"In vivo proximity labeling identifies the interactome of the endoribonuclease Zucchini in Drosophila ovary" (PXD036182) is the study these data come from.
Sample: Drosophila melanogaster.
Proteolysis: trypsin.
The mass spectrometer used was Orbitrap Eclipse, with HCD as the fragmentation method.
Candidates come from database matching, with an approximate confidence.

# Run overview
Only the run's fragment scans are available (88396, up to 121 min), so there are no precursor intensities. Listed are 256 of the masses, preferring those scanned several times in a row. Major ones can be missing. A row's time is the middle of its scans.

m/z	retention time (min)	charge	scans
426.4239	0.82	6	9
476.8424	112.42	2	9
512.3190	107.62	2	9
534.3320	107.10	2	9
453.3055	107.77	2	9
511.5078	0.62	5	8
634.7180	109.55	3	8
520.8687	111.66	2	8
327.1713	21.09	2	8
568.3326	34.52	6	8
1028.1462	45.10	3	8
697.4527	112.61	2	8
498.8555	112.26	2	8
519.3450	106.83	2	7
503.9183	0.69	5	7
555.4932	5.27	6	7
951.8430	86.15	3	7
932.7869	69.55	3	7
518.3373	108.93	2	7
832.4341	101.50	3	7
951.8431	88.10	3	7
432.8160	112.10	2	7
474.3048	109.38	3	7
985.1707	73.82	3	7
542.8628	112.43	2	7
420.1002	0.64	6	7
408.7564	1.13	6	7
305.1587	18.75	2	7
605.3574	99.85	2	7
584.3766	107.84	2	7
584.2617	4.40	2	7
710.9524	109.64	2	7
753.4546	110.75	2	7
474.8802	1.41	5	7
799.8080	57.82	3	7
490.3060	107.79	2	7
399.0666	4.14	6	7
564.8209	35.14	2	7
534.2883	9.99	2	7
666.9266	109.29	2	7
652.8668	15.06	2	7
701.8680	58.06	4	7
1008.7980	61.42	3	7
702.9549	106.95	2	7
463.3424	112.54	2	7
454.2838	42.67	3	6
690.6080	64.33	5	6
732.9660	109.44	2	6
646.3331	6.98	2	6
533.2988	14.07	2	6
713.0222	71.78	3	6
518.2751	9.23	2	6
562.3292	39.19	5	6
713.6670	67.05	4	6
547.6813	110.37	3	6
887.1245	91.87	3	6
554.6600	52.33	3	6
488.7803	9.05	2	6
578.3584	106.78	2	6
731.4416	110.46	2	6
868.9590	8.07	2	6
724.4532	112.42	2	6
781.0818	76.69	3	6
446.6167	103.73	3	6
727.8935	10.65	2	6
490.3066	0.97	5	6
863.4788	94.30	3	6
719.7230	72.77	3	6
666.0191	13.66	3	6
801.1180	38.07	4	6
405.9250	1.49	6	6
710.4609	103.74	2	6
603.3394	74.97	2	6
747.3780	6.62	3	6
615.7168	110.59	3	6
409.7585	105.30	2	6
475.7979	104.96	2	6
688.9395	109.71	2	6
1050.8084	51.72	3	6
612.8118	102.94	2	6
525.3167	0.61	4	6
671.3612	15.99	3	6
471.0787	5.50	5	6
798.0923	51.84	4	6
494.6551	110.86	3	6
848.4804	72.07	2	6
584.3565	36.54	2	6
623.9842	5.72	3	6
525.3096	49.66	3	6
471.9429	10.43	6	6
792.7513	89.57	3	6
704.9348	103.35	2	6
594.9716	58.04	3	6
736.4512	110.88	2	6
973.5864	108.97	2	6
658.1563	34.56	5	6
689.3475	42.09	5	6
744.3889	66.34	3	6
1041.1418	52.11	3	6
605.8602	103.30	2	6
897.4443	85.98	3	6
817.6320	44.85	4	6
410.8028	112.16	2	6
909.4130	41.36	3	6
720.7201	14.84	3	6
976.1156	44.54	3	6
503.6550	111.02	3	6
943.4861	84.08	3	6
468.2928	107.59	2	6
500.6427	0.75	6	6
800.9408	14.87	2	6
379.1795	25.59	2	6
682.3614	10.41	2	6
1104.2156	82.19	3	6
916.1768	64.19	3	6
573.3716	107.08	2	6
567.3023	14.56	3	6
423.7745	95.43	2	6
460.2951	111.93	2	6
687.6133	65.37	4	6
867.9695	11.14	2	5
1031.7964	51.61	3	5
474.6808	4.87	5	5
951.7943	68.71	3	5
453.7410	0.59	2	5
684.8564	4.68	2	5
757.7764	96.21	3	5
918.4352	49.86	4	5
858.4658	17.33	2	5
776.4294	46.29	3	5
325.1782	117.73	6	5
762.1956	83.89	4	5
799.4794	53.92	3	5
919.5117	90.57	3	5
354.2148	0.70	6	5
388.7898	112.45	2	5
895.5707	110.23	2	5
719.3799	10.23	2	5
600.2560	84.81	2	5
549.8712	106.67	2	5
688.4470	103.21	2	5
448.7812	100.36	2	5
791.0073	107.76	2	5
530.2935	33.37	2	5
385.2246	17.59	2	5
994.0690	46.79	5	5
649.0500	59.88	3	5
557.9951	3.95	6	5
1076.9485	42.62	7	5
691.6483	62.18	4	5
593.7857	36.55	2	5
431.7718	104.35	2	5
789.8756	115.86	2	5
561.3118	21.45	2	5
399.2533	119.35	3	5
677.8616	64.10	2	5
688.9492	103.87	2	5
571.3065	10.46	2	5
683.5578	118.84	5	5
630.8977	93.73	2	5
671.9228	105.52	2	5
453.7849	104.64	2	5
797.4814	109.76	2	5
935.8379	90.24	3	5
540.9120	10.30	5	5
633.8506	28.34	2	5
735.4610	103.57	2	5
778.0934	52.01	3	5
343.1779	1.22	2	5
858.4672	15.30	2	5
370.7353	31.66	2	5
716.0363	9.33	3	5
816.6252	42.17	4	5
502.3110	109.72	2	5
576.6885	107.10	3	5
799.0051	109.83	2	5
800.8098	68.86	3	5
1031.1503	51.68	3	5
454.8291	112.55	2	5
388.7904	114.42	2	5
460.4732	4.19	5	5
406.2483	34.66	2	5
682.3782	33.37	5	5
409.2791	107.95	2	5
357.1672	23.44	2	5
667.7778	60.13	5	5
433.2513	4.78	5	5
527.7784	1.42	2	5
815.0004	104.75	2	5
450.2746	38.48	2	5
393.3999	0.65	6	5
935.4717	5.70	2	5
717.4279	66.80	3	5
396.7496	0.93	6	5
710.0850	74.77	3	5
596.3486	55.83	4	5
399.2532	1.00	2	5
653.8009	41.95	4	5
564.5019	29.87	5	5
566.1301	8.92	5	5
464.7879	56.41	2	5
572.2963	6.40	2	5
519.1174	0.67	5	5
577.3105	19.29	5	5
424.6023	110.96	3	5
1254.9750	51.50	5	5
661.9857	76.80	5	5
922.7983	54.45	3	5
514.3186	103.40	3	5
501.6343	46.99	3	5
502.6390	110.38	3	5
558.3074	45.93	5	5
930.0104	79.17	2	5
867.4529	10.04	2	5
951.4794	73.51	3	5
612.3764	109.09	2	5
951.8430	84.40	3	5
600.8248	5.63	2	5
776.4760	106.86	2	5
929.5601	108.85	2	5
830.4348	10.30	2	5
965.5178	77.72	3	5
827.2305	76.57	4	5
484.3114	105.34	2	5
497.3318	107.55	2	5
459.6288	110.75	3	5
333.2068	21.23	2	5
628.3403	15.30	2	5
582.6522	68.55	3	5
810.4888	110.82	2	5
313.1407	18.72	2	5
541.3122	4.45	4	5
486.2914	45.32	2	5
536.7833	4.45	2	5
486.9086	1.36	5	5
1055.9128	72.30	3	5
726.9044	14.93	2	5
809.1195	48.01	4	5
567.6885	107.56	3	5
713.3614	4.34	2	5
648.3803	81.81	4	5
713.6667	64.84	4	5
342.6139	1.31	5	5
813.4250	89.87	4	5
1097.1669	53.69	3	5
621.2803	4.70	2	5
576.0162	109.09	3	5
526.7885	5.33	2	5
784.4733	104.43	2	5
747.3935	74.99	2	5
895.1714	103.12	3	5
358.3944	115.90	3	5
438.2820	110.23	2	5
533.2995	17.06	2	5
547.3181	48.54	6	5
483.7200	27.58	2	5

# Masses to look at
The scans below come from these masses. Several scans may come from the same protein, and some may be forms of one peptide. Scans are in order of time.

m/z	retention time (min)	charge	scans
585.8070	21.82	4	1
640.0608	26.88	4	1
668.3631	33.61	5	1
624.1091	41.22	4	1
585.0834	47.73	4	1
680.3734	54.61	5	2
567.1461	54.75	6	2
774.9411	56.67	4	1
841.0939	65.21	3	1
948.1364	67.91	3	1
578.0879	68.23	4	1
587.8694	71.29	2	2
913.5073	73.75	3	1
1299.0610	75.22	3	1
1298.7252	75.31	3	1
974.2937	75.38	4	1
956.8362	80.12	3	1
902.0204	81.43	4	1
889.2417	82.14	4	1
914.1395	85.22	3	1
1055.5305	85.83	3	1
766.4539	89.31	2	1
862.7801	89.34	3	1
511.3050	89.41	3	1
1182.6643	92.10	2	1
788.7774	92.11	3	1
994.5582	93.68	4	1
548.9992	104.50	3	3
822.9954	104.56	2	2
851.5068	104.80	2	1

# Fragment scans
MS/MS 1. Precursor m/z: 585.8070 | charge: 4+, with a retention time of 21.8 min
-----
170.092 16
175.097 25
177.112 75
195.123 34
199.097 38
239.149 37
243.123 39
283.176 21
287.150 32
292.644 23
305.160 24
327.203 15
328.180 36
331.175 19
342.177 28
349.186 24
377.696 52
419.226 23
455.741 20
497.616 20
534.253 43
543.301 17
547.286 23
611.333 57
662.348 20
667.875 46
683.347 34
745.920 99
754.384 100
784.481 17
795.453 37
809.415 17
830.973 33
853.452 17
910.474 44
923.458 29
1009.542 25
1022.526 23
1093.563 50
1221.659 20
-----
Fragment assignments: no ion series assigned
Proposed peptide: no confident match

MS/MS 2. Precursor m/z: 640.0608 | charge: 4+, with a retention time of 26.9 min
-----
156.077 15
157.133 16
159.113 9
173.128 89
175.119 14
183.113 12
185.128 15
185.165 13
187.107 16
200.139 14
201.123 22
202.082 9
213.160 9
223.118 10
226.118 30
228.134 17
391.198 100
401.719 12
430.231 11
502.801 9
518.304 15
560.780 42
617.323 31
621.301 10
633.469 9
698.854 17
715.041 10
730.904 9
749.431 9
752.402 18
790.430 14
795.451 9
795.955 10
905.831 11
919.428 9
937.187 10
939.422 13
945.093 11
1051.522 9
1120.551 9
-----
Fragment assignments:
1120.55: y11
560.78: y11++
617.32: y12++ +I
698.85: y13++ +Y
919.43: y16++ +DYY
228.13: b2 +LN
201.12: y2-NH3
200.14: a2
Proposed peptide: LNSFEKDYYYIGASRNLGC(+57.02)SAK picked at isotope +1
Conf.: uncertain, 60%
Not ruled out: something unlisted - uncertain, 40%
Source protein: Dolichyl-diphosphooligosaccharide--protein glycosyltransferase subunit 2 (OstDelta, Q7K110), if the peptide is right

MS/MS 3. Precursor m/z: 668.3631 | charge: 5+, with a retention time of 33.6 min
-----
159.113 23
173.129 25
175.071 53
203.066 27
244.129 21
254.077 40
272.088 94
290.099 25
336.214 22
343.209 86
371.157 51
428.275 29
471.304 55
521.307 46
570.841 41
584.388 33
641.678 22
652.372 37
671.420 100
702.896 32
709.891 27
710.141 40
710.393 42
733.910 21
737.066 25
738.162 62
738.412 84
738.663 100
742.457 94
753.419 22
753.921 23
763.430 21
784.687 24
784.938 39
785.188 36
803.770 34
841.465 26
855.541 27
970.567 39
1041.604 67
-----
Fragment assignments:
343.21: y3 +PAR
471.30: y4 +K
584.39: y5 +L
671.42: y6 +S
336.21: y6++
742.46: y7 +A
855.54: y8 +L
428.28: y8++
970.57: y9 +D
1041.60: y10 +A
521.31: y10++
570.84: y11++ +V
652.37: y12++ +Y
702.90: y13++ +T
753.42: y14++ +T
641.68: y18+++
737.07: y21+++ +ASK
803.77: y23+++ +TV
841.47: y24+++ +I
203.07: b2 +DS
290.10: b3 +S
272.09: b3-H2O
371.16: b4-H2O
175.07: a2
244.13: internal DK
753.92: y14++ 13C
Proposed peptide: DSSVLADKITVASKSSDKTTYVADLASLKPAR
Conf.: secure, 99%
Source protein: Dolichyl-diphosphooligosaccharide--protein glycosyltransferase subunit 2 (OstDelta, Q7K110)

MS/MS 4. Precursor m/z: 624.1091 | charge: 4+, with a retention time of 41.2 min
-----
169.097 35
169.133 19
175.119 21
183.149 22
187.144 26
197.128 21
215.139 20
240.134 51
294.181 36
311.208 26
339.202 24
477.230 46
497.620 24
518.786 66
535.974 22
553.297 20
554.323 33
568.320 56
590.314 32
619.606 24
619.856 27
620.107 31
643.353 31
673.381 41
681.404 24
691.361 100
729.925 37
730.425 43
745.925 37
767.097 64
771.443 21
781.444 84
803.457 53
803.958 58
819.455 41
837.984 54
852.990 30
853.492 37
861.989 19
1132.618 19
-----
Fragment assignments:
477.23: y5
590.31: y6 +I
691.36: y7 +T
819.46: y8 +K
1132.62: y11 +EAL
861.99: y17++
643.35: b6
771.44: b7 +K
518.79: b10++ +GAH
568.32: b11++ +V
681.40: b13++ +LI
745.93: b14++ +E
497.62: b14+++
781.44: b15++ +A
837.98: b16++ +L
852.99: y17-H2O++
619.61: precursor-H2O++++
619.86: precursor-NH3++++
187.14: internal TI-CO
197.13: internal TI-H2O
215.14: internal TI
620.11: precursor-NH3++++ 13C
853.49: y17-H2O++ 13C
Proposed peptide: RSVQTAKGAHVLIEALKTISGADK
Conf.: probable, 90%
Source protein: Dolichyl-diphosphooligosaccharide--protein glycosyltransferase subunit 2 (OstDelta, Q7K110)

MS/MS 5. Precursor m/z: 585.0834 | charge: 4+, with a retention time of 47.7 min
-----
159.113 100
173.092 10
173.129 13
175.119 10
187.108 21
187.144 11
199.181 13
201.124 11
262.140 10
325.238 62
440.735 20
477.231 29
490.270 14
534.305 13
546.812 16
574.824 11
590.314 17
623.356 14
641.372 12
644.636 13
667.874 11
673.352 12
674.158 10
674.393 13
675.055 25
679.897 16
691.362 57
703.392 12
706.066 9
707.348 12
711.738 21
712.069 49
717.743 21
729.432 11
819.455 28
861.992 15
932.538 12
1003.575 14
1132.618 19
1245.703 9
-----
Compared with scan 4, this peptide measures about 156.10 Da lighter. The peaks in common include scan 4's y5, y6, y7, y8, y11 and y17++. Shifted by that mass, divided by the ion's charge: that scan's b10++ to 440.74 (b9++ here), b11++ to 490.27 (b10++ here), b14++ to 667.87 (b13++ here), b15++ to 703.39 (b14++ here).
Fragment assignments:
262.14: y2 +DK
477.23: y5 +SGA
590.31: y6 +I
691.36: y7 +T
819.46: y8 +K
932.54: y9 +L
1003.58: y10 +A
1132.62: y11 +E
1245.70: y12 +I
623.36: y12++
679.90: y13++ +L
729.43: y14++ +V
861.99: y17++ +GAH
641.37: y19+++ +AK
675.06: y20+++ +T
717.74: y21+++ +Q
187.11: b2 +SV
440.74: b9++
490.27: b10++ +V
546.81: b11++ +L
667.87: b13++ +IE
703.39: b14++ +A
673.35: y7-H2O
159.11: a2
173.09: internal TA
173.13: internal IS-CO
201.12: internal IS
Proposed peptide: SVQTAKGAHVLIEALKTISGADK
Conf.: secure, 99%
Source protein: Dolichyl-diphosphooligosaccharide--protein glycosyltransferase subunit 2 (OstDelta, Q7K110)

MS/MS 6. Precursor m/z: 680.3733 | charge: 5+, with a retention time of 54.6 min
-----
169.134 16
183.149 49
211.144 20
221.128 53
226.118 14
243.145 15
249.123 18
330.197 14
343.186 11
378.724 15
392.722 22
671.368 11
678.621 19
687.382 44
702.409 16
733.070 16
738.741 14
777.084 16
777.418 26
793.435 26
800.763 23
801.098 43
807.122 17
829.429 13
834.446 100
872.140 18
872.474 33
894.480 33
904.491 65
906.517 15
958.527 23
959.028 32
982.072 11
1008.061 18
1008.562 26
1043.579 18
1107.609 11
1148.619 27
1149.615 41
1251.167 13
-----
Fragment assignments:
894.48: y15++
958.53: y16++ +K
1008.06: y17++ +V
1043.58: y18++ +A
1107.61: y19++ +Q
738.74: y19+++
777.08: y20+++ +D
800.76: y21+++ +A
1251.17: y22++ +T
834.45: y22+++
872.14: y23+++ +I
904.49: y24+++ +P
249.12: b2 +TF
687.38: b6
392.72: b7++ +P
221.13: a2
183.15: internal PI-CO
211.14: internal PI
243.15: internal NK
777.42: y20+++ 13C
801.10: y21+++ 13C
872.47: y23+++ 13C
959.03: y16++ 13C
1008.56: y17++ 13C
Proposed peptide: TFNKPVPITADQAVKFANYFLSRRSVQTAK
Conf.: probable, 90%
Source protein: Dolichyl-diphosphooligosaccharide--protein glycosyltransferase subunit 2 (OstDelta, Q7K110)

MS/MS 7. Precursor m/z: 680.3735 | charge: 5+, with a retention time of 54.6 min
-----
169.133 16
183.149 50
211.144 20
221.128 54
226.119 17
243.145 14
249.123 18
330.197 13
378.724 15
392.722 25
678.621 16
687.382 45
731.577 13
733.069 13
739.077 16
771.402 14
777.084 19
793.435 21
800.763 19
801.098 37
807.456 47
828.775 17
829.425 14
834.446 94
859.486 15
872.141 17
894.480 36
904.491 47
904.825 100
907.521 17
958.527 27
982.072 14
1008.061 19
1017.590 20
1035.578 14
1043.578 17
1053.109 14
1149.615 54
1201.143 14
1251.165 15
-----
The same precursor as scan 6 and at about the same time. Shared peaks include that scan's y17++, y18++, y20+++, y21+++, y22++, y22+++, y23+++ and y24+++.
Fragment assignments:
894.48: y15++
958.53: y16++ +K
1008.06: y17++ +V
1043.58: y18++ +A
777.08: y20+++ +DQ
800.76: y21+++ +A
1251.17: y22++ +T
834.45: y22+++
872.14: y23+++ +I
904.49: y24+++ +P
249.12: b2 +TF
687.38: b6
392.72: b7++ +P
221.13: a2
183.15: internal PI-CO
211.14: internal PI
243.15: internal NK
801.10: y21+++ 13C
904.83: y24+++ 13C
Proposed peptide: TFNKPVPITADQAVKFANYFLSRRSVQTAK
Conf.: probable, 90%
Source protein: Dolichyl-diphosphooligosaccharide--protein glycosyltransferase subunit 2 (OstDelta, Q7K110)

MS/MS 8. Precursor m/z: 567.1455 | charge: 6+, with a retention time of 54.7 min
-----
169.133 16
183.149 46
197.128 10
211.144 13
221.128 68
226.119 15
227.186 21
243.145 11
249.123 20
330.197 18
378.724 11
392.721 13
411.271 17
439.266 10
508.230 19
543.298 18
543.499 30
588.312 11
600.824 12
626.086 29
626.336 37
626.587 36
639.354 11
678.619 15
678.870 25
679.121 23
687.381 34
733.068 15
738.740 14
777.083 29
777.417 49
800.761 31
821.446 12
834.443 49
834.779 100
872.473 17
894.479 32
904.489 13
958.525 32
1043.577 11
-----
The same neutral mass as scan 6, at another charge and at about the same time. Recurring here: scan 6's y15++, y16++, y18++, y19+++, y20+++, y21+++, y22+++ and y24+++.
Fragment assignments:
894.48: y15++
958.53: y16++ +K
639.35: y16+++
1043.58: y18++ +AV
738.74: y19+++ +Q
777.08: y20+++ +D
800.76: y21+++ +A
834.44: y22+++ +T
904.49: y24+++ +PI
249.12: b2 +TF
588.31: b5 +NKP
687.38: b6 +V
392.72: b7++ +P
221.13: a2
439.27: internal NKPV
777.42: y20+++ 13C
834.78: y22+++ 13C
Proposed peptide: TFNKPVPITADQAVKFANYFLSRRSVQTAK
Conf.: probable, 90%
Source protein: Dolichyl-diphosphooligosaccharide--protein glycosyltransferase subunit 2 (OstDelta, Q7K110)

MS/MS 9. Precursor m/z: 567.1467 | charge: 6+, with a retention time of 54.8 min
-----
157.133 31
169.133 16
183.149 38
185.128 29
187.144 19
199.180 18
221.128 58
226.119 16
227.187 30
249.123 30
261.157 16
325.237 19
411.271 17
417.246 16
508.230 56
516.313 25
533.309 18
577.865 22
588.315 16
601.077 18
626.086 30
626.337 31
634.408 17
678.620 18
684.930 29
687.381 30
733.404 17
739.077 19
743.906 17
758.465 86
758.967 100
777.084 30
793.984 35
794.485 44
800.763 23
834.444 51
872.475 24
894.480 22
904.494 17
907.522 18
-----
The same neutral mass as scan 7, in a different charge state and at about the same time. The peaks in common include that scan's b2, b6, y15++, y20+++, y21+++, y22+++ and y24+++.
Fragment assignments:
894.48: y15++
777.08: y20+++
800.76: y21+++ +A
834.44: y22+++ +T
904.49: y24+++ +PI
249.12: b2 +TF
588.32: b5 +NKP
687.38: b6 +V
221.13: a2
Proposed peptide: TFNKPVPITADQAVKFANYFLSRRSVQTAK
Conf.: uncertain, 60%
Not ruled out: something unlisted - uncertain, 40%
Source protein: Dolichyl-diphosphooligosaccharide--protein glycosyltransferase subunit 2 (OstDelta, Q7K110), if the peptide is right

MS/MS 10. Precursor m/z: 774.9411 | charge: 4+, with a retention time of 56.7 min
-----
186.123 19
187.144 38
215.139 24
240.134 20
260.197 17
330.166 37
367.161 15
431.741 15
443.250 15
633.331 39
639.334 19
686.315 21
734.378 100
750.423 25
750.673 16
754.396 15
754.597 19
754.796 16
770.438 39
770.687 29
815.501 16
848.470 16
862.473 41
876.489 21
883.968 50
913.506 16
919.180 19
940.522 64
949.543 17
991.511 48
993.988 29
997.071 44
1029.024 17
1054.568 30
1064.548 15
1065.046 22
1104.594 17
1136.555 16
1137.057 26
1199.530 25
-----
Fragment assignments:
633.33: y6
734.38: y7 +T
862.47: y8 +K
431.74: y8++
991.51: y9 +E
1104.59: y10 +I
876.49: y25+++
919.18: y26+++ +Q
848.47: b17++
940.52: b19++ +LA
997.07: b20++ +I
186.12: a3
770.44: precursor-H2O++++
770.69: precursor-NH3++++
330.17: internal TDL
Proposed peptide: VGGKQTDLVALLAARSDLAIIEKTSSANVR
Conf.: probable, 90%
Source protein: SD08037p (CG5913, Q960C1)

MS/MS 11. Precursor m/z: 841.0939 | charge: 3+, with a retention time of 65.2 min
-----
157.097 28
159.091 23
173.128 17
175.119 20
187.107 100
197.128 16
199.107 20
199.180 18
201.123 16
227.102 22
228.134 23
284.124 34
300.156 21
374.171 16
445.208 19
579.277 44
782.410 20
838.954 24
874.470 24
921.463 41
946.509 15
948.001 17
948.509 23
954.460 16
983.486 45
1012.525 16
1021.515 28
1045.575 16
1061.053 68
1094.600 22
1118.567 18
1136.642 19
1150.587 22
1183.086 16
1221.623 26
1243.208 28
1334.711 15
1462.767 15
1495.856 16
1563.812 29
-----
Fragment assignments:
1150.59: y10
1221.62: y11 +A
1334.71: y12 +L
1462.77: y13 +Q
1563.81: y14 +T
782.41: y14++
838.95: y15++ +I
874.47: y16++ +A
948.00: y17++ +F
1012.53: y18++ +E
1061.05: y19++ +P
1118.57: y20++ +D
1183.09: y21++ +E
157.10: b2 +GV
187.11: y2-NH3
199.11: internal PE-CO
227.10: internal PE
300.16: internal ELG
374.17: internal PEF
445.21: internal PEFA
948.51: y17++ 13C
Proposed peptide: GVEDPEFAITQLAQTTMRSELGK
Conf.: secure, 99%
Source protein: SD03319p (Stoml2, Q8T3K9)

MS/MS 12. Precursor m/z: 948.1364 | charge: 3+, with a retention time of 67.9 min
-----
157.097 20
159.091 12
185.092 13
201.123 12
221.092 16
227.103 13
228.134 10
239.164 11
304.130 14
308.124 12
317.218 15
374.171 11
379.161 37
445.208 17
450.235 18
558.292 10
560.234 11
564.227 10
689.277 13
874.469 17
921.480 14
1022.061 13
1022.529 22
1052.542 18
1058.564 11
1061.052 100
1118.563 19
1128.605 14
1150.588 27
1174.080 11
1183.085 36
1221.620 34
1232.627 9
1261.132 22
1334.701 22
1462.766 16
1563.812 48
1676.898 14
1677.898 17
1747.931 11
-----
Against scan 11, this peptide measures about 321.13 Da heavier. The peaks in common include scan 11's y11, y12, y13, y14, y16++, y19++, y20++ and y21++.
Fragment assignments:
317.22: y3 +LGK
921.48: y8
1022.53: y9 +T
1150.59: y10 +Q
1221.62: y11 +A
1334.70: y12 +L
1462.77: y13 +Q
1563.81: y14 +T
1676.90: y15 +I
1747.93: y16 +A
874.47: y16++
1061.05: y19++ +PEF
1118.56: y20++ +D
1183.09: y21++ +E
1232.63: y22++ +V
1261.13: y23++ +G
379.16: b4
1052.54: y19-NH3++
1174.08: y21-H2O++
304.13: b3-H2O
157.10: internal GV
221.09: internal YG
227.10: internal PE
308.12: internal SYG
374.17: internal PEF
445.21: internal PEFA
558.29: internal PEFAI
1677.90: y15 13C
Proposed peptide: ASYGVEDPEFAITQLAQTTMRSELGK
Conf.: secure, 99%
Source protein: SD03319p (Stoml2, Q8T3K9)

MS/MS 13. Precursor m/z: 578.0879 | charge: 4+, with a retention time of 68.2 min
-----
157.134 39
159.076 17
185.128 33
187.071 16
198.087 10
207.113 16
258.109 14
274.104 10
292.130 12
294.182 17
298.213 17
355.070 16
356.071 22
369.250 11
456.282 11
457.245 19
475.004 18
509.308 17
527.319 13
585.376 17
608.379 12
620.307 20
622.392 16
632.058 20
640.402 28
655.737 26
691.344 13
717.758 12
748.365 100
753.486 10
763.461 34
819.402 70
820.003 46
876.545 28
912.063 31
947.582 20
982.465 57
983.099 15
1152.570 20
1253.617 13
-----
Fragment assignments:
585.38: y11++
763.46: y15++
509.31: y15+++
820.00: y16++ +I
876.55: y17++ +I
912.06: y18++ +A
608.38: y18+++
947.58: y19++ +A
632.06: y19+++
983.10: y20++ +A
655.74: y20+++
717.76: y22+++ +GE
159.08: b2 +AS
198.09: b3-H2O
258.11: internal GEA
274.10: internal SGE
298.21: internal AII
369.25: internal AAII
Proposed peptide: ASGEAAAIIAVADARARSLLAIAK
Conf.: probable, 90%
Source protein: SD03319p (Stoml2, Q8T3K9)

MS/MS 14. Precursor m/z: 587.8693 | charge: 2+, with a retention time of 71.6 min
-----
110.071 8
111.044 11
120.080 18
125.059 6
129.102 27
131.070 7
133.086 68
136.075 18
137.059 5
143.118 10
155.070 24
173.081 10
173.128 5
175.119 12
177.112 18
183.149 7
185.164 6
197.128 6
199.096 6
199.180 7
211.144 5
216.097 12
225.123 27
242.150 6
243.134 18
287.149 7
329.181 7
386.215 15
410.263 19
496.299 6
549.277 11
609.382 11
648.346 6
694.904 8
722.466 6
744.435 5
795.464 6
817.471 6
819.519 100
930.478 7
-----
Fragment assignments:
175.12: y1 +R
496.30: y4 +HLA
609.38: y5 +L
722.47: y6 +L
819.52: y7 +P
410.26: y7++
243.13: b2 +(+42.01)-SI
225.12: b2-H2O
110.07: imm(H)
Proposed peptide: (+42.01)-SIIPLLHLAR
Conf.: secure, 99%
Source protein: Heat shock protein 27 (Hsp27, P02518)

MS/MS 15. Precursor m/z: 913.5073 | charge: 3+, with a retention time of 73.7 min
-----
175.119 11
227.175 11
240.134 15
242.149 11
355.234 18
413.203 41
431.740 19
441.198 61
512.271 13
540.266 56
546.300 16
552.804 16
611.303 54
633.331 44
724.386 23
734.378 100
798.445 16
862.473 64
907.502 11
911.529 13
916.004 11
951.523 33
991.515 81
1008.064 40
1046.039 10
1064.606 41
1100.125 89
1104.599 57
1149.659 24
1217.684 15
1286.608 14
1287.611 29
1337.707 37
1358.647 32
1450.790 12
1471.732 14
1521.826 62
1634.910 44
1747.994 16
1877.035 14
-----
Relative to scan 10, this peptide measures about 358.24 Da lighter. Shared peaks include scan 10's y6, y7, y8, y8++, y9 and y10.
Fragment assignments:
175.12: y1 +R
546.30: y5
633.33: y6 +S
734.38: y7 +T
862.47: y8 +K
431.74: y8++
991.52: y9 +E
1104.60: y10 +I
552.80: y10++
1217.68: y11 +I
916.00: y17++
951.52: y18++ +A
1008.06: y19++ +L
1064.61: y20++ +L
1100.13: y21++ +A
1149.66: y22++ +V
441.20: b4
540.27: b5 +V
611.30: b6 +A
724.39: b7 +L
1337.71: b13
1450.79: b14 +L
1521.83: b15 +A
1634.91: b16 +I
1747.99: b17 +I
1877.04: b18 +E
413.20: a4
512.27: a5
907.50: precursor-H2O+++
227.18: internal LL
Proposed peptide: (-17.03)-QTDLVALLAARSDLAIIEKTSSANVR
Conf.: secure, 99%
Source protein: SD08037p (CG5913, Q960C1)

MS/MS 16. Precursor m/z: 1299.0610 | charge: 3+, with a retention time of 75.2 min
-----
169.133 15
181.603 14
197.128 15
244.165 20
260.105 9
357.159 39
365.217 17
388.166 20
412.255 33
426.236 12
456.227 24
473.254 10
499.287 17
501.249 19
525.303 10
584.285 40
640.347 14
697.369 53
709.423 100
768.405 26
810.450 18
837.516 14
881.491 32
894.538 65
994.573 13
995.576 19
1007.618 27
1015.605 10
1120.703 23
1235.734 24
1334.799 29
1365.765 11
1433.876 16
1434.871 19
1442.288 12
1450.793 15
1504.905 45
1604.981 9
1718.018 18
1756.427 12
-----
Fragment assignments:
244.17: y2 +PK
412.26: y4 +PA
499.29: y5 +S
709.42: y7 +PL
837.52: y8 +K
894.54: y9 +G
1007.62: y10 +L
1120.70: y11 +L
1235.73: y12 +D
1334.80: y13 +V
1433.88: y14 +V
1504.91: y15 +A
1718.02: y17 +NV
640.35: b6
768.41: b7 +Q
881.49: b8 +L
994.57: b9 +I
169.13: internal PV-CO
197.13: internal PV
260.11: internal VC(+57.02)
357.16: internal PVC(+57.02)
388.17: internal C(+57.02)VQ
426.24: internal PTLN
456.23: internal PVC(+57.02)V
501.25: internal C(+57.02)VQL
525.30: internal PTLNV
584.29: internal PVC(+57.02)VQ
697.37: internal PVC(+57.02)VQL
995.58: b9 13C
1434.87: y14 13C
Proposed peptide: IAPVC(+57.02)VQLIGNGQLDAQSPTLNVAVVDLLGKPLSPAPK picked at isotope +2
Conf.: favoured, 70%
Not ruled out: IAPVC(+57.02)VQLIGN(+0.98)GQLDAQSPTLNVAVVDLLGKPLSPAPK picked at isotope +1 - outside chance, 15%; something unlisted - outside chance, 15%
Source protein: Dolichyl-diphosphooligosaccharide--protein glycosyltransferase subunit 2 (OstDelta, Q7K110)

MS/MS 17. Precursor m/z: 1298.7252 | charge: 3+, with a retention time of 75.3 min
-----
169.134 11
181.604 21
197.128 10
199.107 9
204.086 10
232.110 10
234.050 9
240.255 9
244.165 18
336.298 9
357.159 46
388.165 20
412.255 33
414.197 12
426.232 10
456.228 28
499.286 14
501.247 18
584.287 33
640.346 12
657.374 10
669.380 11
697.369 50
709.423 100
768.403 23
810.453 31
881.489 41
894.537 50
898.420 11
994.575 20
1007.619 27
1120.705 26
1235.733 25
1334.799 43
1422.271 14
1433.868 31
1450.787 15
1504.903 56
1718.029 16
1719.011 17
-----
Fragment assignments:
244.17: y2 +PK
412.26: y4 +PA
499.29: y5 +S
709.42: y7 +PL
894.54: y9 +GK
1007.62: y10 +L
1120.71: y11 +L
1235.73: y12 +D
1334.80: y13 +V
1433.87: y14 +V
1504.90: y15 +A
1718.03: y17 +NV
1422.27: y28++
1450.79: y29++ +G
640.35: b6
768.40: b7 +Q
881.49: b8 +L
994.58: b9 +I
169.13: internal PV-CO
197.13: internal PV
199.11: internal PT
357.16: internal PVC(+57.02)
388.17: internal C(+57.02)VQ
414.20: internal N(+0.98)GQL
426.23: internal PTLN
456.23: internal PVC(+57.02)V
501.25: internal C(+57.02)VQL
584.29: internal PVC(+57.02)VQ
697.37: internal PVC(+57.02)VQL
Proposed peptide: IAPVC(+57.02)VQLIGN(+0.98)GQLDAQSPTLNVAVVDLLGKPLSPAPK
Conf.: uncertain, 50%
Not ruled out: IAPVC(+57.02)VQLIGNGQLDAQSPTLNVAVVDLLGKPLSPAPK picked at isotope +1 - outside chance, 25%; IAPVC(+57.02)VQLIGNGQLDAQSPTLN(+0.98)VAVVDLLGKPLSPAPK - outside chance, 5%; something unlisted - outside chance, 20%
Source protein: Dolichyl-diphosphooligosaccharide--protein glycosyltransferase subunit 2 (OstDelta, Q7K110)

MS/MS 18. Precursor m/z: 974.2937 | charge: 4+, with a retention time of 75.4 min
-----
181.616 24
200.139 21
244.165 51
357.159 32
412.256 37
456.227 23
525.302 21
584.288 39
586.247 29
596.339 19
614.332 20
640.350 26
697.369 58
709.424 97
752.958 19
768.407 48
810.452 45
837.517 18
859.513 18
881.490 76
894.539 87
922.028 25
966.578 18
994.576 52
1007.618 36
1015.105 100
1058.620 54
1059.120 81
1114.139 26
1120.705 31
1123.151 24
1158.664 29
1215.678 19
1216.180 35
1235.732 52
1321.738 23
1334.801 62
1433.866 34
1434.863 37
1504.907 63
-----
Fragment assignments:
244.17: y2 +PK
412.26: y4 +PA
709.42: y7 +PLS
837.52: y8 +K
894.54: y9 +G
1007.62: y10 +L
1120.71: y11 +L
1235.73: y12 +D
1334.80: y13 +V
1433.87: y14 +V
1504.91: y15 +A
752.96: y15++
859.51: y17++ +NV
966.58: y19++ +TL
1015.11: y20++ +P
1058.62: y21++ +S
1215.68: y24++ +DAQ
640.35: b6
768.41: b7 +Q
881.49: b8 +L
994.58: b9 +I
1114.14: y22-NH3++
357.16: internal PVC(+57.02)
456.23: internal PVC(+57.02)V
525.30: internal PTLNV
584.29: internal PVC(+57.02)VQ
596.34: internal PTLNVA
697.37: internal PVC(+57.02)VQL
1059.12: y21++ 13C
1216.18: y24++ 13C
1434.86: y14 13C
Proposed peptide: IAPVC(+57.02)VQLIGNGQLDAQSPTLNVAVVDLLGKPLSPAPK picked at isotope +1
Conf.: uncertain, 40%
Not ruled out: IAPVC(+57.02)VQLIGN(+0.98)GQLDAQSPTLNVAVVDLLGKPLSPAPK - outside chance, 30%; IAPVC(+57.02)VQLIGNGQLDAQ(+0.98)SPTLNVAVVDLLGKPLSPAPK - outside chance, 25%
Source protein: Dolichyl-diphosphooligosaccharide--protein glycosyltransferase subunit 2 (OstDelta, Q7K110)

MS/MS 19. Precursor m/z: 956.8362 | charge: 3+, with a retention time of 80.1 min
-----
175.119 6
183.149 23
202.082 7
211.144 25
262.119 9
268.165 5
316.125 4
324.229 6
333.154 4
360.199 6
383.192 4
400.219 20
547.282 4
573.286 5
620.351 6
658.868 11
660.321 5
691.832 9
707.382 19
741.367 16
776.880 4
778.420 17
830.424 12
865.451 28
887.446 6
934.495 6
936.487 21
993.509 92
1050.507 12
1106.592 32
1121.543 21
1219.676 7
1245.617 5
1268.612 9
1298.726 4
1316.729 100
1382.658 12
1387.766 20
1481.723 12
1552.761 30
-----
Fragment assignments:
175.12: y1 +R
360.20: y3 +AN
620.35: y5 +FI
707.38: y6 +S
778.42: y7 +A
865.45: y8 +S
936.49: y9 +A
993.51: y10 +G
1106.59: y11 +L
1219.68: y12 +L
1316.73: y13 +P
658.87: y13++
1387.77: y14 +A
573.29: b5
660.32: b6 +S
830.42: b8 +GL
887.45: b9 +G
1050.51: b10 +Y
1121.54: b11 +A
1268.61: b12 +F
1382.66: b13 +N
691.83: b13++
1481.72: b14 +V
741.37: b14++
1552.76: b15 +A
776.88: b15++
1298.73: y13-H2O
183.15: internal PL-CO
211.14: internal PL
262.12: internal FN
268.17: internal VAP
324.23: internal PLL
333.15: internal AFN
Proposed peptide: KDDTLSGLGYAFNVAPLLGASASFIANR
Conf.: secure, 99%
Source protein: Dolichyl-diphosphooligosaccharide--protein glycosyltransferase subunit 2 (OstDelta, Q7K110)

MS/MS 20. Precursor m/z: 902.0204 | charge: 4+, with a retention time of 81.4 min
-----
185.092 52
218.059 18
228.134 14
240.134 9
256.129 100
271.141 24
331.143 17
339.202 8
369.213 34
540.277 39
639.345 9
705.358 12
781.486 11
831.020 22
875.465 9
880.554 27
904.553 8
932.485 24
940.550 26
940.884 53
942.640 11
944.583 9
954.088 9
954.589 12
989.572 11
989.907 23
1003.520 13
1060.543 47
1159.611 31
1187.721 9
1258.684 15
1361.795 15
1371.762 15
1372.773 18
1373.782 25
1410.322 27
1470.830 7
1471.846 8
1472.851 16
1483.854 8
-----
Fragment assignments:
705.36: y6
875.47: y8 +GI
932.49: y9 +G
1003.52: y10 +A
1060.54: y11 +G
1159.61: y12 +V
1258.68: y13 +V
1371.76: y14 +L
1470.83: y15 +V
1361.80: y26++
1410.32: y27++ +P
940.55: y27+++
1483.85: y28++ +F
989.57: y28+++
185.09: b2 +(+42.01)-AA
256.13: b3 +A
369.21: b4 +I
540.28: b6 +NG
639.35: b7 +V
228.13: a3
218.06: internal GC(+57.02)
271.14: internal NGV
331.14: internal IGC(+57.02)
940.88: y27+++ 13C
989.91: y28+++ 13C
1372.77: y14 13C
1373.78: y14 13C2
1471.85: y15 13C
Proposed peptide: (+42.01)-AAAINGVFPPTLQELVKKSKVLVVGAGGIGC(+57.02)EVLK
Conf.: probable, 90%
Source protein: SUMO-activating enzyme subunit (Uba2, Q7KJV6)

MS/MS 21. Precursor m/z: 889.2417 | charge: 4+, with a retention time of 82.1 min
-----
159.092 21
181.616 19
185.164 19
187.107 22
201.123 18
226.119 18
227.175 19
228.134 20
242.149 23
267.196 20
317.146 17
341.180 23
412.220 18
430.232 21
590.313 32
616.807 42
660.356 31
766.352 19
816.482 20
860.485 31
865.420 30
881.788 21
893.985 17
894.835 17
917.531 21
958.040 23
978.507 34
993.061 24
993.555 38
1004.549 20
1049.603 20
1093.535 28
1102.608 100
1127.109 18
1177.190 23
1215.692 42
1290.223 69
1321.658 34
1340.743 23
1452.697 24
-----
Fragment assignments:
660.36: y6
993.06: y18++
1049.60: y19++ +L
1177.19: y22++ +GVV
1290.22: y24++ +PE
860.49: y24+++
1340.74: y25++ +T
430.23: b5
341.18: b4-H2O
412.22: b5-H2O
242.15: internal AIG
317.15: internal GSTA
993.56: y18++ 13C
Proposed peptide: LGSTAIGIC(+57.02)TPEGVVLAVEKRITSPLMVPSTVEK picked at isotope +1
Conf.: uncertain, 60%
Not ruled out: something unlisted - uncertain, 40%
Source protein: Proteasome subunit alpha type-5 (Prosalpha5, Q95083), if the peptide is right

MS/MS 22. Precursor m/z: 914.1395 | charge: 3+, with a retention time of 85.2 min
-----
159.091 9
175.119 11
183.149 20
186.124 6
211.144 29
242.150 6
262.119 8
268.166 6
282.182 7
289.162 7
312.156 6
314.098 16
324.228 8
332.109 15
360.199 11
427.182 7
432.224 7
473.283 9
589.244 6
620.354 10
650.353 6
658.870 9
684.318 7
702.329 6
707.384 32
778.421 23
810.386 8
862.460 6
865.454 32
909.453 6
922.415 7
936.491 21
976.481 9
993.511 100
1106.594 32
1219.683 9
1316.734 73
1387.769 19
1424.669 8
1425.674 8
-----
Relative to scan 19, this peptide measures about 128.09 Da lighter. Recurring here: that scan's y8, y9, y10, y11, y12, y13, y13++ and y14. Moved by the same mass: that scan's b8 to 702.33 (b7 here), b10 to 922.42 (b9 here), b15 to 1424.67 (b14 here).
Fragment assignments:
175.12: y1 +R
289.16: y2 +N
360.20: y3 +A
473.28: y4 +I
620.35: y5 +F
707.38: y6 +S
778.42: y7 +A
865.45: y8 +S
936.49: y9 +A
993.51: y10 +G
1106.59: y11 +L
1219.68: y12 +L
1316.73: y13 +P
658.87: y13++
1387.77: y14 +A
332.11: b3 +DDT
589.24: b6 +LSG
702.33: b7 +L
922.42: b9 +GY
1424.67: b14
976.48: y10-NH3
650.35: y13-NH3++
314.10: b3-H2O
427.18: b4-H2O
684.32: b7-H2O
183.15: internal PL-CO
211.14: internal PL
242.15: internal LGA
262.12: internal FN
268.17: internal VAP
282.18: internal APL
324.23: internal PLL
432.22: internal AFNV
1425.67: b14 13C
Proposed peptide: DDTLSGLGYAFNVAPLLGASASFIANR
Conf.: secure, 99%
Source protein: Dolichyl-diphosphooligosaccharide--protein glycosyltransferase subunit 2 (OstDelta, Q7K110)

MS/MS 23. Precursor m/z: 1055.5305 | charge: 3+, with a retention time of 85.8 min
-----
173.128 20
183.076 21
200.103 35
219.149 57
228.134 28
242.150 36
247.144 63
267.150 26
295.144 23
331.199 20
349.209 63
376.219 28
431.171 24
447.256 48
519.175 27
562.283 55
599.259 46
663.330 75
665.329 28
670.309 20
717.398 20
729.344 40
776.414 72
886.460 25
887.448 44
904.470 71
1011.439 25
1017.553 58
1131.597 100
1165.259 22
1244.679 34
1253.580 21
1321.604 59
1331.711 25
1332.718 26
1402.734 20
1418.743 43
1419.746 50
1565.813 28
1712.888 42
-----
Fragment assignments:
376.22: y3 +TQK
447.26: y4 +A
562.28: y5 +D
663.33: y6 +T
776.41: y7 +L
904.47: y8 +Q
1017.55: y9 +I
1131.60: y10 +N
1244.68: y11 +L
1331.71: y12 +S
1418.74: y13 +S
1565.81: y14 +F
1712.89: y15 +F
247.14: b2 +VF
665.33: b6
1011.44: b10
886.46: y8-H2O
887.45: y8-NH3
1321.60: b13-H2O
219.15: a2
228.13: internal LN
242.15: internal LQ
267.15: internal FF-CO
295.14: internal FF
1332.72: y12 13C
1419.75: y13 13C
Proposed peptide: VFVDGFGSSDLQSIFFSSLNIQLTDATQK
Conf.: secure, 99%
Source protein: Dolichyl-diphosphooligosaccharide--protein glycosyltransferase subunit 2 (OstDelta, Q7K110)

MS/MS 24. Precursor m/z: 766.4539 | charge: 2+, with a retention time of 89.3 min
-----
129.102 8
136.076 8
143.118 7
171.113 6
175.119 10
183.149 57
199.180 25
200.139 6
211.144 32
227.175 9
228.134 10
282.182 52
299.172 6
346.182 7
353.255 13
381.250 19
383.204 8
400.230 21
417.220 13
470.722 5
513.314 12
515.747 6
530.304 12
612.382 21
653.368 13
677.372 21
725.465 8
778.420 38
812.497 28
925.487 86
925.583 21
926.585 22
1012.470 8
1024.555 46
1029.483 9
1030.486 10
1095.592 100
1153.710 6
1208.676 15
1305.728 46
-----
Fragment assignments:
175.12: y1 +R
346.18: y3 +GN
417.22: y4 +A
530.30: y5 +L
677.37: y6 +F
778.42: y7 +T
925.49: y8 +F
1024.56: y9 +V
1095.59: y10 +A
1208.68: y11 +I
1305.73: y12 +P
653.37: y12++
227.18: b2 +LI
199.18: a2
143.12: internal AV-CO
171.11: internal AV
183.15: internal IP-CO
211.14: internal IP
282.18: internal PIA
381.25: internal PIAV
Proposed peptide: LIPIAVFTFLAGNR
Conf.: secure, 99%
Source protein: Dolichyl-diphosphooligosaccharide--protein glycosyltransferase subunit 2 (OstDelta, Q7K110)

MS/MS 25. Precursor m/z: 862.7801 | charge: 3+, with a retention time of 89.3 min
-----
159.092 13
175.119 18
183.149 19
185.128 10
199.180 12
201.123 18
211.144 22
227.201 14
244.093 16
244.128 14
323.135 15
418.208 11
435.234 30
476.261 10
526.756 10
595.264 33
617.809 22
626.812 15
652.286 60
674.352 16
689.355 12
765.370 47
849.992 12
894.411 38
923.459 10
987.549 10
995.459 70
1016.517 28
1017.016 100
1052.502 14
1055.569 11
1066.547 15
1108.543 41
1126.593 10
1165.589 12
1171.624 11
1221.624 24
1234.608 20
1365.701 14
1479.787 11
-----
Fragment assignments:
175.12: y1 +R
435.23: y3 +PY
595.26: y4 +C(+57.02)
652.29: y5 +G
765.37: y6 +L
894.41: y7 +E
995.46: y8 +T
1108.54: y9 +L
1221.62: y10 +L
185.13: b2 +AL
689.36: b6
923.46: b8 +SF
1052.50: b9 +E
526.76: b9++
1165.59: b10 +L
626.81: b11++ +S
1365.70: b12 +L
418.21: y3-NH3
1234.61: b11-H2O
617.81: b11-H2O++
674.35: b12-H2O++
201.12: internal LS
244.13: internal KD
Proposed peptide: ALNKDFSFELSLLLTELGC(+57.02)PYR
Conf.: secure, 99%
Source protein: SD08037p (CG5913, Q960C1)

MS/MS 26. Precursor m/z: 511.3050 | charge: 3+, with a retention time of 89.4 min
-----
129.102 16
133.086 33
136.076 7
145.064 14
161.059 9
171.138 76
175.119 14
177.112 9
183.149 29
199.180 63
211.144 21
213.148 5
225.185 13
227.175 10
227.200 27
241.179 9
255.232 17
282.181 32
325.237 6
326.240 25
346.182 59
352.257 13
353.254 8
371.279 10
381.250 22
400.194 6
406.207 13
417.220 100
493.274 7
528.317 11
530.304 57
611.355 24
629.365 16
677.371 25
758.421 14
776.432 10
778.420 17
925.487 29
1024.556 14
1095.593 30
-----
Same neutral mass as scan 24, at another charge and at about the same time. Shared peaks include that scan's y3, y4, y5, y6, y7, y8, y9 and y10.
Fragment assignments:
175.12: y1 +R
346.18: y3 +GN
417.22: y4 +A
530.30: y5 +L
677.37: y6 +F
778.42: y7 +T
925.49: y8 +F
1024.56: y9 +V
1095.59: y10 +A
227.18: b2 +LI
400.19: y4-NH3
199.18: a2
183.15: internal IP-CO
211.14: internal IP
282.18: internal PIA
381.25: internal PIAV
528.32: internal PIAVF
629.37: internal PIAVFT
Proposed peptide: LIPIAVFTFLAGNR
Conf.: secure, 99%
Source protein: Dolichyl-diphosphooligosaccharide--protein glycosyltransferase subunit 2 (OstDelta, Q7K110)

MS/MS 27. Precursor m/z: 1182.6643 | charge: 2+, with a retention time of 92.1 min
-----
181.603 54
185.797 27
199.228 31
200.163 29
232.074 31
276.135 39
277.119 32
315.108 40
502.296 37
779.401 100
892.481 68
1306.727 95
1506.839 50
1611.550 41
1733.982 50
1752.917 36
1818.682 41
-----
Fragment assignments:
779.40: y8
892.48: y9 +I
1306.73: y13
1506.84: y15 +SI
1733.98: y18 +GGL
502.30: b4
Proposed peptide: LLQFEGGLSITSLIINGAFGVSK
Conf.: probable, 90%
Source protein: Dolichyl-diphosphooligosaccharide--protein glycosyltransferase subunit 2 (OstDelta, Q7K110)

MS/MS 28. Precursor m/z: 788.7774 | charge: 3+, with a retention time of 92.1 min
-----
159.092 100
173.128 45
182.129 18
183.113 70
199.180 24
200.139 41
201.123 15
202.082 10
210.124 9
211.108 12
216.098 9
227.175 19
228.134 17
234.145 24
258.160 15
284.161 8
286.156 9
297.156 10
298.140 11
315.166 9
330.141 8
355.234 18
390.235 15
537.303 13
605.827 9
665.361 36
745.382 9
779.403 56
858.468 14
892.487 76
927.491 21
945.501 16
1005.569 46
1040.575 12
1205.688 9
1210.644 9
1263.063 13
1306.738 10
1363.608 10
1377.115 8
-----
Same neutral mass as scan 27, at another charge and at about the same time. The peaks in common include scan 27's y8, y9 and y13.
Fragment assignments:
234.15: y2 +SK
390.24: y4 +GV
537.30: y5 +F
665.36: y7 +GA
779.40: y8 +N
892.49: y9 +I
1005.57: y10 +I
1205.69: y12 +SL
1306.74: y13 +T
227.18: b2 +LL
355.23: b3 +Q
745.38: b7
858.47: b8 +L
945.50: b9 +S
927.49: b9-H2O
1040.58: b10-H2O
199.18: a2
173.13: internal LS-CO
183.11: internal LS-H2O
200.14: internal IN-CO
201.12: internal LS
228.13: internal IN
315.17: internal GGLS
Proposed peptide: LLQFEGGLSITSLIINGAFGVSK
Conf.: secure, 99%
Source protein: Dolichyl-diphosphooligosaccharide--protein glycosyltransferase subunit 2 (OstDelta, Q7K110)

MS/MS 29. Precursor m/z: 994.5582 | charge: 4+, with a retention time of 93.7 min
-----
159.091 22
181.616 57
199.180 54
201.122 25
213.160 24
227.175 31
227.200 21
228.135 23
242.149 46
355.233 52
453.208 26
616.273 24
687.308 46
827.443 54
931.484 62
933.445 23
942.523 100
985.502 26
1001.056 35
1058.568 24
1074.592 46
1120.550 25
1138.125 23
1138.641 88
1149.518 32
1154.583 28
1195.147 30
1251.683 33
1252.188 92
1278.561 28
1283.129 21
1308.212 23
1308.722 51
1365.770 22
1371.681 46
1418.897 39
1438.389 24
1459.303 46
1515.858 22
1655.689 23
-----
Fragment assignments:
942.52: y9
1138.64: y11 +PV
1138.13: y22++
1195.15: y23++ +N
1251.68: y24++ +I
1308.21: y25++ +I
227.18: b2 +LL
355.23: b3 +Q
1058.57: b10
199.18: a2
228.14: internal GGL
1252.19: y24++ 13C
1308.72: y25++ 13C
Proposed peptide: LLQFEGGLSITSLIINGAFGVSKTFNKPVPITADQAVK picked at isotope +1
Conf.: uncertain, 55%
Not ruled out: something unlisted - uncertain, 45%
Source protein: Dolichyl-diphosphooligosaccharide--protein glycosyltransferase subunit 2 (OstDelta, Q7K110), if the peptide is right

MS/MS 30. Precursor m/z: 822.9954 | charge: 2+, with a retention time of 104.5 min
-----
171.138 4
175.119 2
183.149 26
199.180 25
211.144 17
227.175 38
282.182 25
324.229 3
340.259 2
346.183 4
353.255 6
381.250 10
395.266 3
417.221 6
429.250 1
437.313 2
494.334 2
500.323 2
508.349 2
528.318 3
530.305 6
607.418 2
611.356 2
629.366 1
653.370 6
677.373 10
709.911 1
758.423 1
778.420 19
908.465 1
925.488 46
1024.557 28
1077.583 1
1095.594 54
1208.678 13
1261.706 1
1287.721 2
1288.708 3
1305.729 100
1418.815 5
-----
Relative to scan 24, this peptide measures about 113.08 Da heavier. Shared peaks include scan 24's y6, y7, y8, y9, y10, y11, y12 and y12++.
Fragment assignments:
175.12: y1 +R
346.18: y3 +GN
417.22: y4 +A
530.31: y5 +L
677.37: y6 +F
778.42: y7 +T
925.49: y8 +F
1024.56: y9 +V
1095.59: y10 +A
1208.68: y11 +I
1305.73: y12 +P
653.37: y12++
1418.82: y13 +I
709.91: y13++
227.18: b2 +LL
340.26: b3 +I
437.31: b4 +P
908.47: y8-NH3
1077.58: y10-H2O
1287.72: y12-H2O
1288.71: y12-NH3
199.18: a2
183.15: internal IP-CO
211.14: internal IP
282.18: internal PIA
324.23: internal LIP
381.25: internal PIAV
395.27: internal IPIA
528.32: internal PIAVF
629.37: internal PIAVFT
Proposed peptide: LLIPIAVFTFLAGNR
Conf.: secure, 99%
Source protein: Dolichyl-diphosphooligosaccharide--protein glycosyltransferase subunit 2 (OstDelta, Q7K110)

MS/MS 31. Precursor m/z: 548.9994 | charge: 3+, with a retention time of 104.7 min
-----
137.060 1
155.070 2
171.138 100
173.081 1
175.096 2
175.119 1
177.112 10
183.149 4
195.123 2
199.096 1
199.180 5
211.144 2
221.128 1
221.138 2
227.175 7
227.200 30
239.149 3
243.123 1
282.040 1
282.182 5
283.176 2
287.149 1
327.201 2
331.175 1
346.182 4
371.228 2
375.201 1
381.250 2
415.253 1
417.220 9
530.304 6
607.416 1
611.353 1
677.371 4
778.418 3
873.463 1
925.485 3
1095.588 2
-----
The same neutral mass as scan 30, at another charge and at about the same time. Shared peaks include scan 30's y1, y3, y4, y5, y6, y7, y8 and y10.
Fragment assignments:
175.12: y1 +R
346.18: y3 +GN
417.22: y4 +A
530.30: y5 +L
677.37: y6 +F
778.42: y7 +T
925.49: y8 +F
1095.59: y10 +AV
227.18: b2 +LL
199.18: a2
Proposed peptide: LLIPIAVFTFLAGNR
Conf.: secure, 99%
Source protein: Dolichyl-diphosphooligosaccharide--protein glycosyltransferase subunit 2 (OstDelta, Q7K110)

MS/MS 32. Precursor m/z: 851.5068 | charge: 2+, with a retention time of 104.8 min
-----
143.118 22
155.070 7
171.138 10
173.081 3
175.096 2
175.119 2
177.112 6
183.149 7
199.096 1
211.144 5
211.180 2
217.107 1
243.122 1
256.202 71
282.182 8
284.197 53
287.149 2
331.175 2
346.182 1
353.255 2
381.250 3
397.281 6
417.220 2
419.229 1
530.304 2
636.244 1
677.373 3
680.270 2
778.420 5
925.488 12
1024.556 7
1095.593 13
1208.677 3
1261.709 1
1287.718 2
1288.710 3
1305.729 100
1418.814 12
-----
Relative to scan 31, this peptide measures about 57.02 Da heavier. Shared peaks include scan 31's y1, y3, y4, y5, y6, y7, y8 and y10. Moved by the same mass: that scan's b2 to 284.20.
Fragment assignments:
175.12: y1 +R
346.18: y3 +GN
417.22: y4 +A
530.30: y5 +L
677.37: y6 +F
778.42: y7 +T
925.49: y8 +F
1024.56: y9 +V
1095.59: y10 +A
1208.68: y11 +I
1305.73: y12 +P
1418.81: y13 +I
284.20: b2 +(+57.02)-LL
397.28: b3 +I
1287.72: y12-H2O
1288.71: y12-NH3
143.12: a1
256.20: a2
183.15: internal IP-CO
211.14: internal IP
282.18: internal PIA
381.25: internal PIAV
419.23: internal AVFT
Proposed peptide: (+57.02)-LLIPIAVFTFLAGNR
Conf.: favoured, 70%
Not ruled out: something unlisted - outside chance, 30%
Source protein: Dolichyl-diphosphooligosaccharide--protein glycosyltransferase subunit 2 (OstDelta, Q7K110), if the peptide is right

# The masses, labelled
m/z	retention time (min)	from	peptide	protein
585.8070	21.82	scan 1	unknown	-
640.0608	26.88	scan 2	LNSFEKDYYYIGASRNLGC(+57.02)SAK picked at isotope +1 (uncertain)	OstDelta, if the peptide is right
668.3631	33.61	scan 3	DSSVLADKITVASKSSDKTTYVADLASLKPAR	OstDelta
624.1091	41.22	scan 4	RSVQTAKGAHVLIEALKTISGADK	OstDelta
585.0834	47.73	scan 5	SVQTAKGAHVLIEALKTISGADK	OstDelta
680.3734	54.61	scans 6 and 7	TFNKPVPITADQAVKFANYFLSRRSVQTAK	OstDelta
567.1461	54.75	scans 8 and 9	TFNKPVPITADQAVKFANYFLSRRSVQTAK	OstDelta
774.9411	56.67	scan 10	VGGKQTDLVALLAARSDLAIIEKTSSANVR	SD08037p (Q960C1)
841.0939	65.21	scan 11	GVEDPEFAITQLAQTTMRSELGK	Stoml2
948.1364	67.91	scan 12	ASYGVEDPEFAITQLAQTTMRSELGK	Stoml2
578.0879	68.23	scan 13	ASGEAAAIIAVADARARSLLAIAK	Stoml2
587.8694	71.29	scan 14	(+42.01)-SIIPLLHLAR	Hsp27
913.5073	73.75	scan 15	(-17.03)-QTDLVALLAARSDLAIIEKTSSANVR	SD08037p (Q960C1)
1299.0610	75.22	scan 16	IAPVC(+57.02)VQLIGNGQLDAQSPTLNVAVVDLLGKPLSPAPK picked at isotope +2 (uncertain)	OstDelta
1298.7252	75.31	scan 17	IAPVC(+57.02)VQLIGN(+0.98)GQLDAQSPTLNVAVVDLLGKPLSPAPK (uncertain)	OstDelta
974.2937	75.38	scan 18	IAPVC(+57.02)VQLIGNGQLDAQSPTLNVAVVDLLGKPLSPAPK picked at isotope +1 (uncertain)	OstDelta
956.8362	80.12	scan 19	KDDTLSGLGYAFNVAPLLGASASFIANR	OstDelta
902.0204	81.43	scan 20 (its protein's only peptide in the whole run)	(+42.01)-AAAINGVFPPTLQELVKKSKVLVVGAGGIGC(+57.02)EVLK	Uba2 (rests on one peptide)
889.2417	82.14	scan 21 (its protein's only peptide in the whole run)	LGSTAIGIC(+57.02)TPEGVVLAVEKRITSPLMVPSTVEK picked at isotope +1 (uncertain)	Prosalpha5, if the peptide is right (rests on one peptide)
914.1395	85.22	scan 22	DDTLSGLGYAFNVAPLLGASASFIANR	OstDelta
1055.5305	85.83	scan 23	VFVDGFGSSDLQSIFFSSLNIQLTDATQK	OstDelta
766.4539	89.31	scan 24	LIPIAVFTFLAGNR	OstDelta
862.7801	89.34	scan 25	ALNKDFSFELSLLLTELGC(+57.02)PYR	SD08037p (Q960C1)
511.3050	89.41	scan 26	LIPIAVFTFLAGNR	OstDelta
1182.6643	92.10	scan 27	LLQFEGGLSITSLIINGAFGVSK	OstDelta
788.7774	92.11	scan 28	LLQFEGGLSITSLIINGAFGVSK	OstDelta
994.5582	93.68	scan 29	LLQFEGGLSITSLIINGAFGVSKTFNKPVPITADQAVK picked at isotope +1 (uncertain)	OstDelta, if the peptide is right
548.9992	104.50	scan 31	LLIPIAVFTFLAGNR	OstDelta
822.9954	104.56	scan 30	LLIPIAVFTFLAGNR	OstDelta
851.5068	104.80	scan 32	(+57.02)-LLIPIAVFTFLAGNR (uncertain)	OstDelta, if the peptide is right

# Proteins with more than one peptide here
- Scans 3, 4, 5, 6, 7, 8, 16, 17, 18, 19, 22, 23, 24, 26, 27, 28, 30 and 31: 11 peptides of Dolichyl-diphosphooligosaccharide--protein glycosyltransferase subunit 2 (OstDelta, Q7K110). These scans cover residues 39-67, 159-186, 201-308, 319-350 and 604-618 of its 634 residues. Scans 2, 9, 29 and 32 may belong here too.
- Scans 10, 15 and 25: 3 peptides of SD08037p (CG5913, Q960C1). These scans cover residues 66-87 and 262-291 of its 455 residues.
- Scans 11, 12 and 13: 3 peptides of SD03319p (Stoml2, Q8T3K9). These scans cover residues 123-148 and 248-271 of its 369 residues.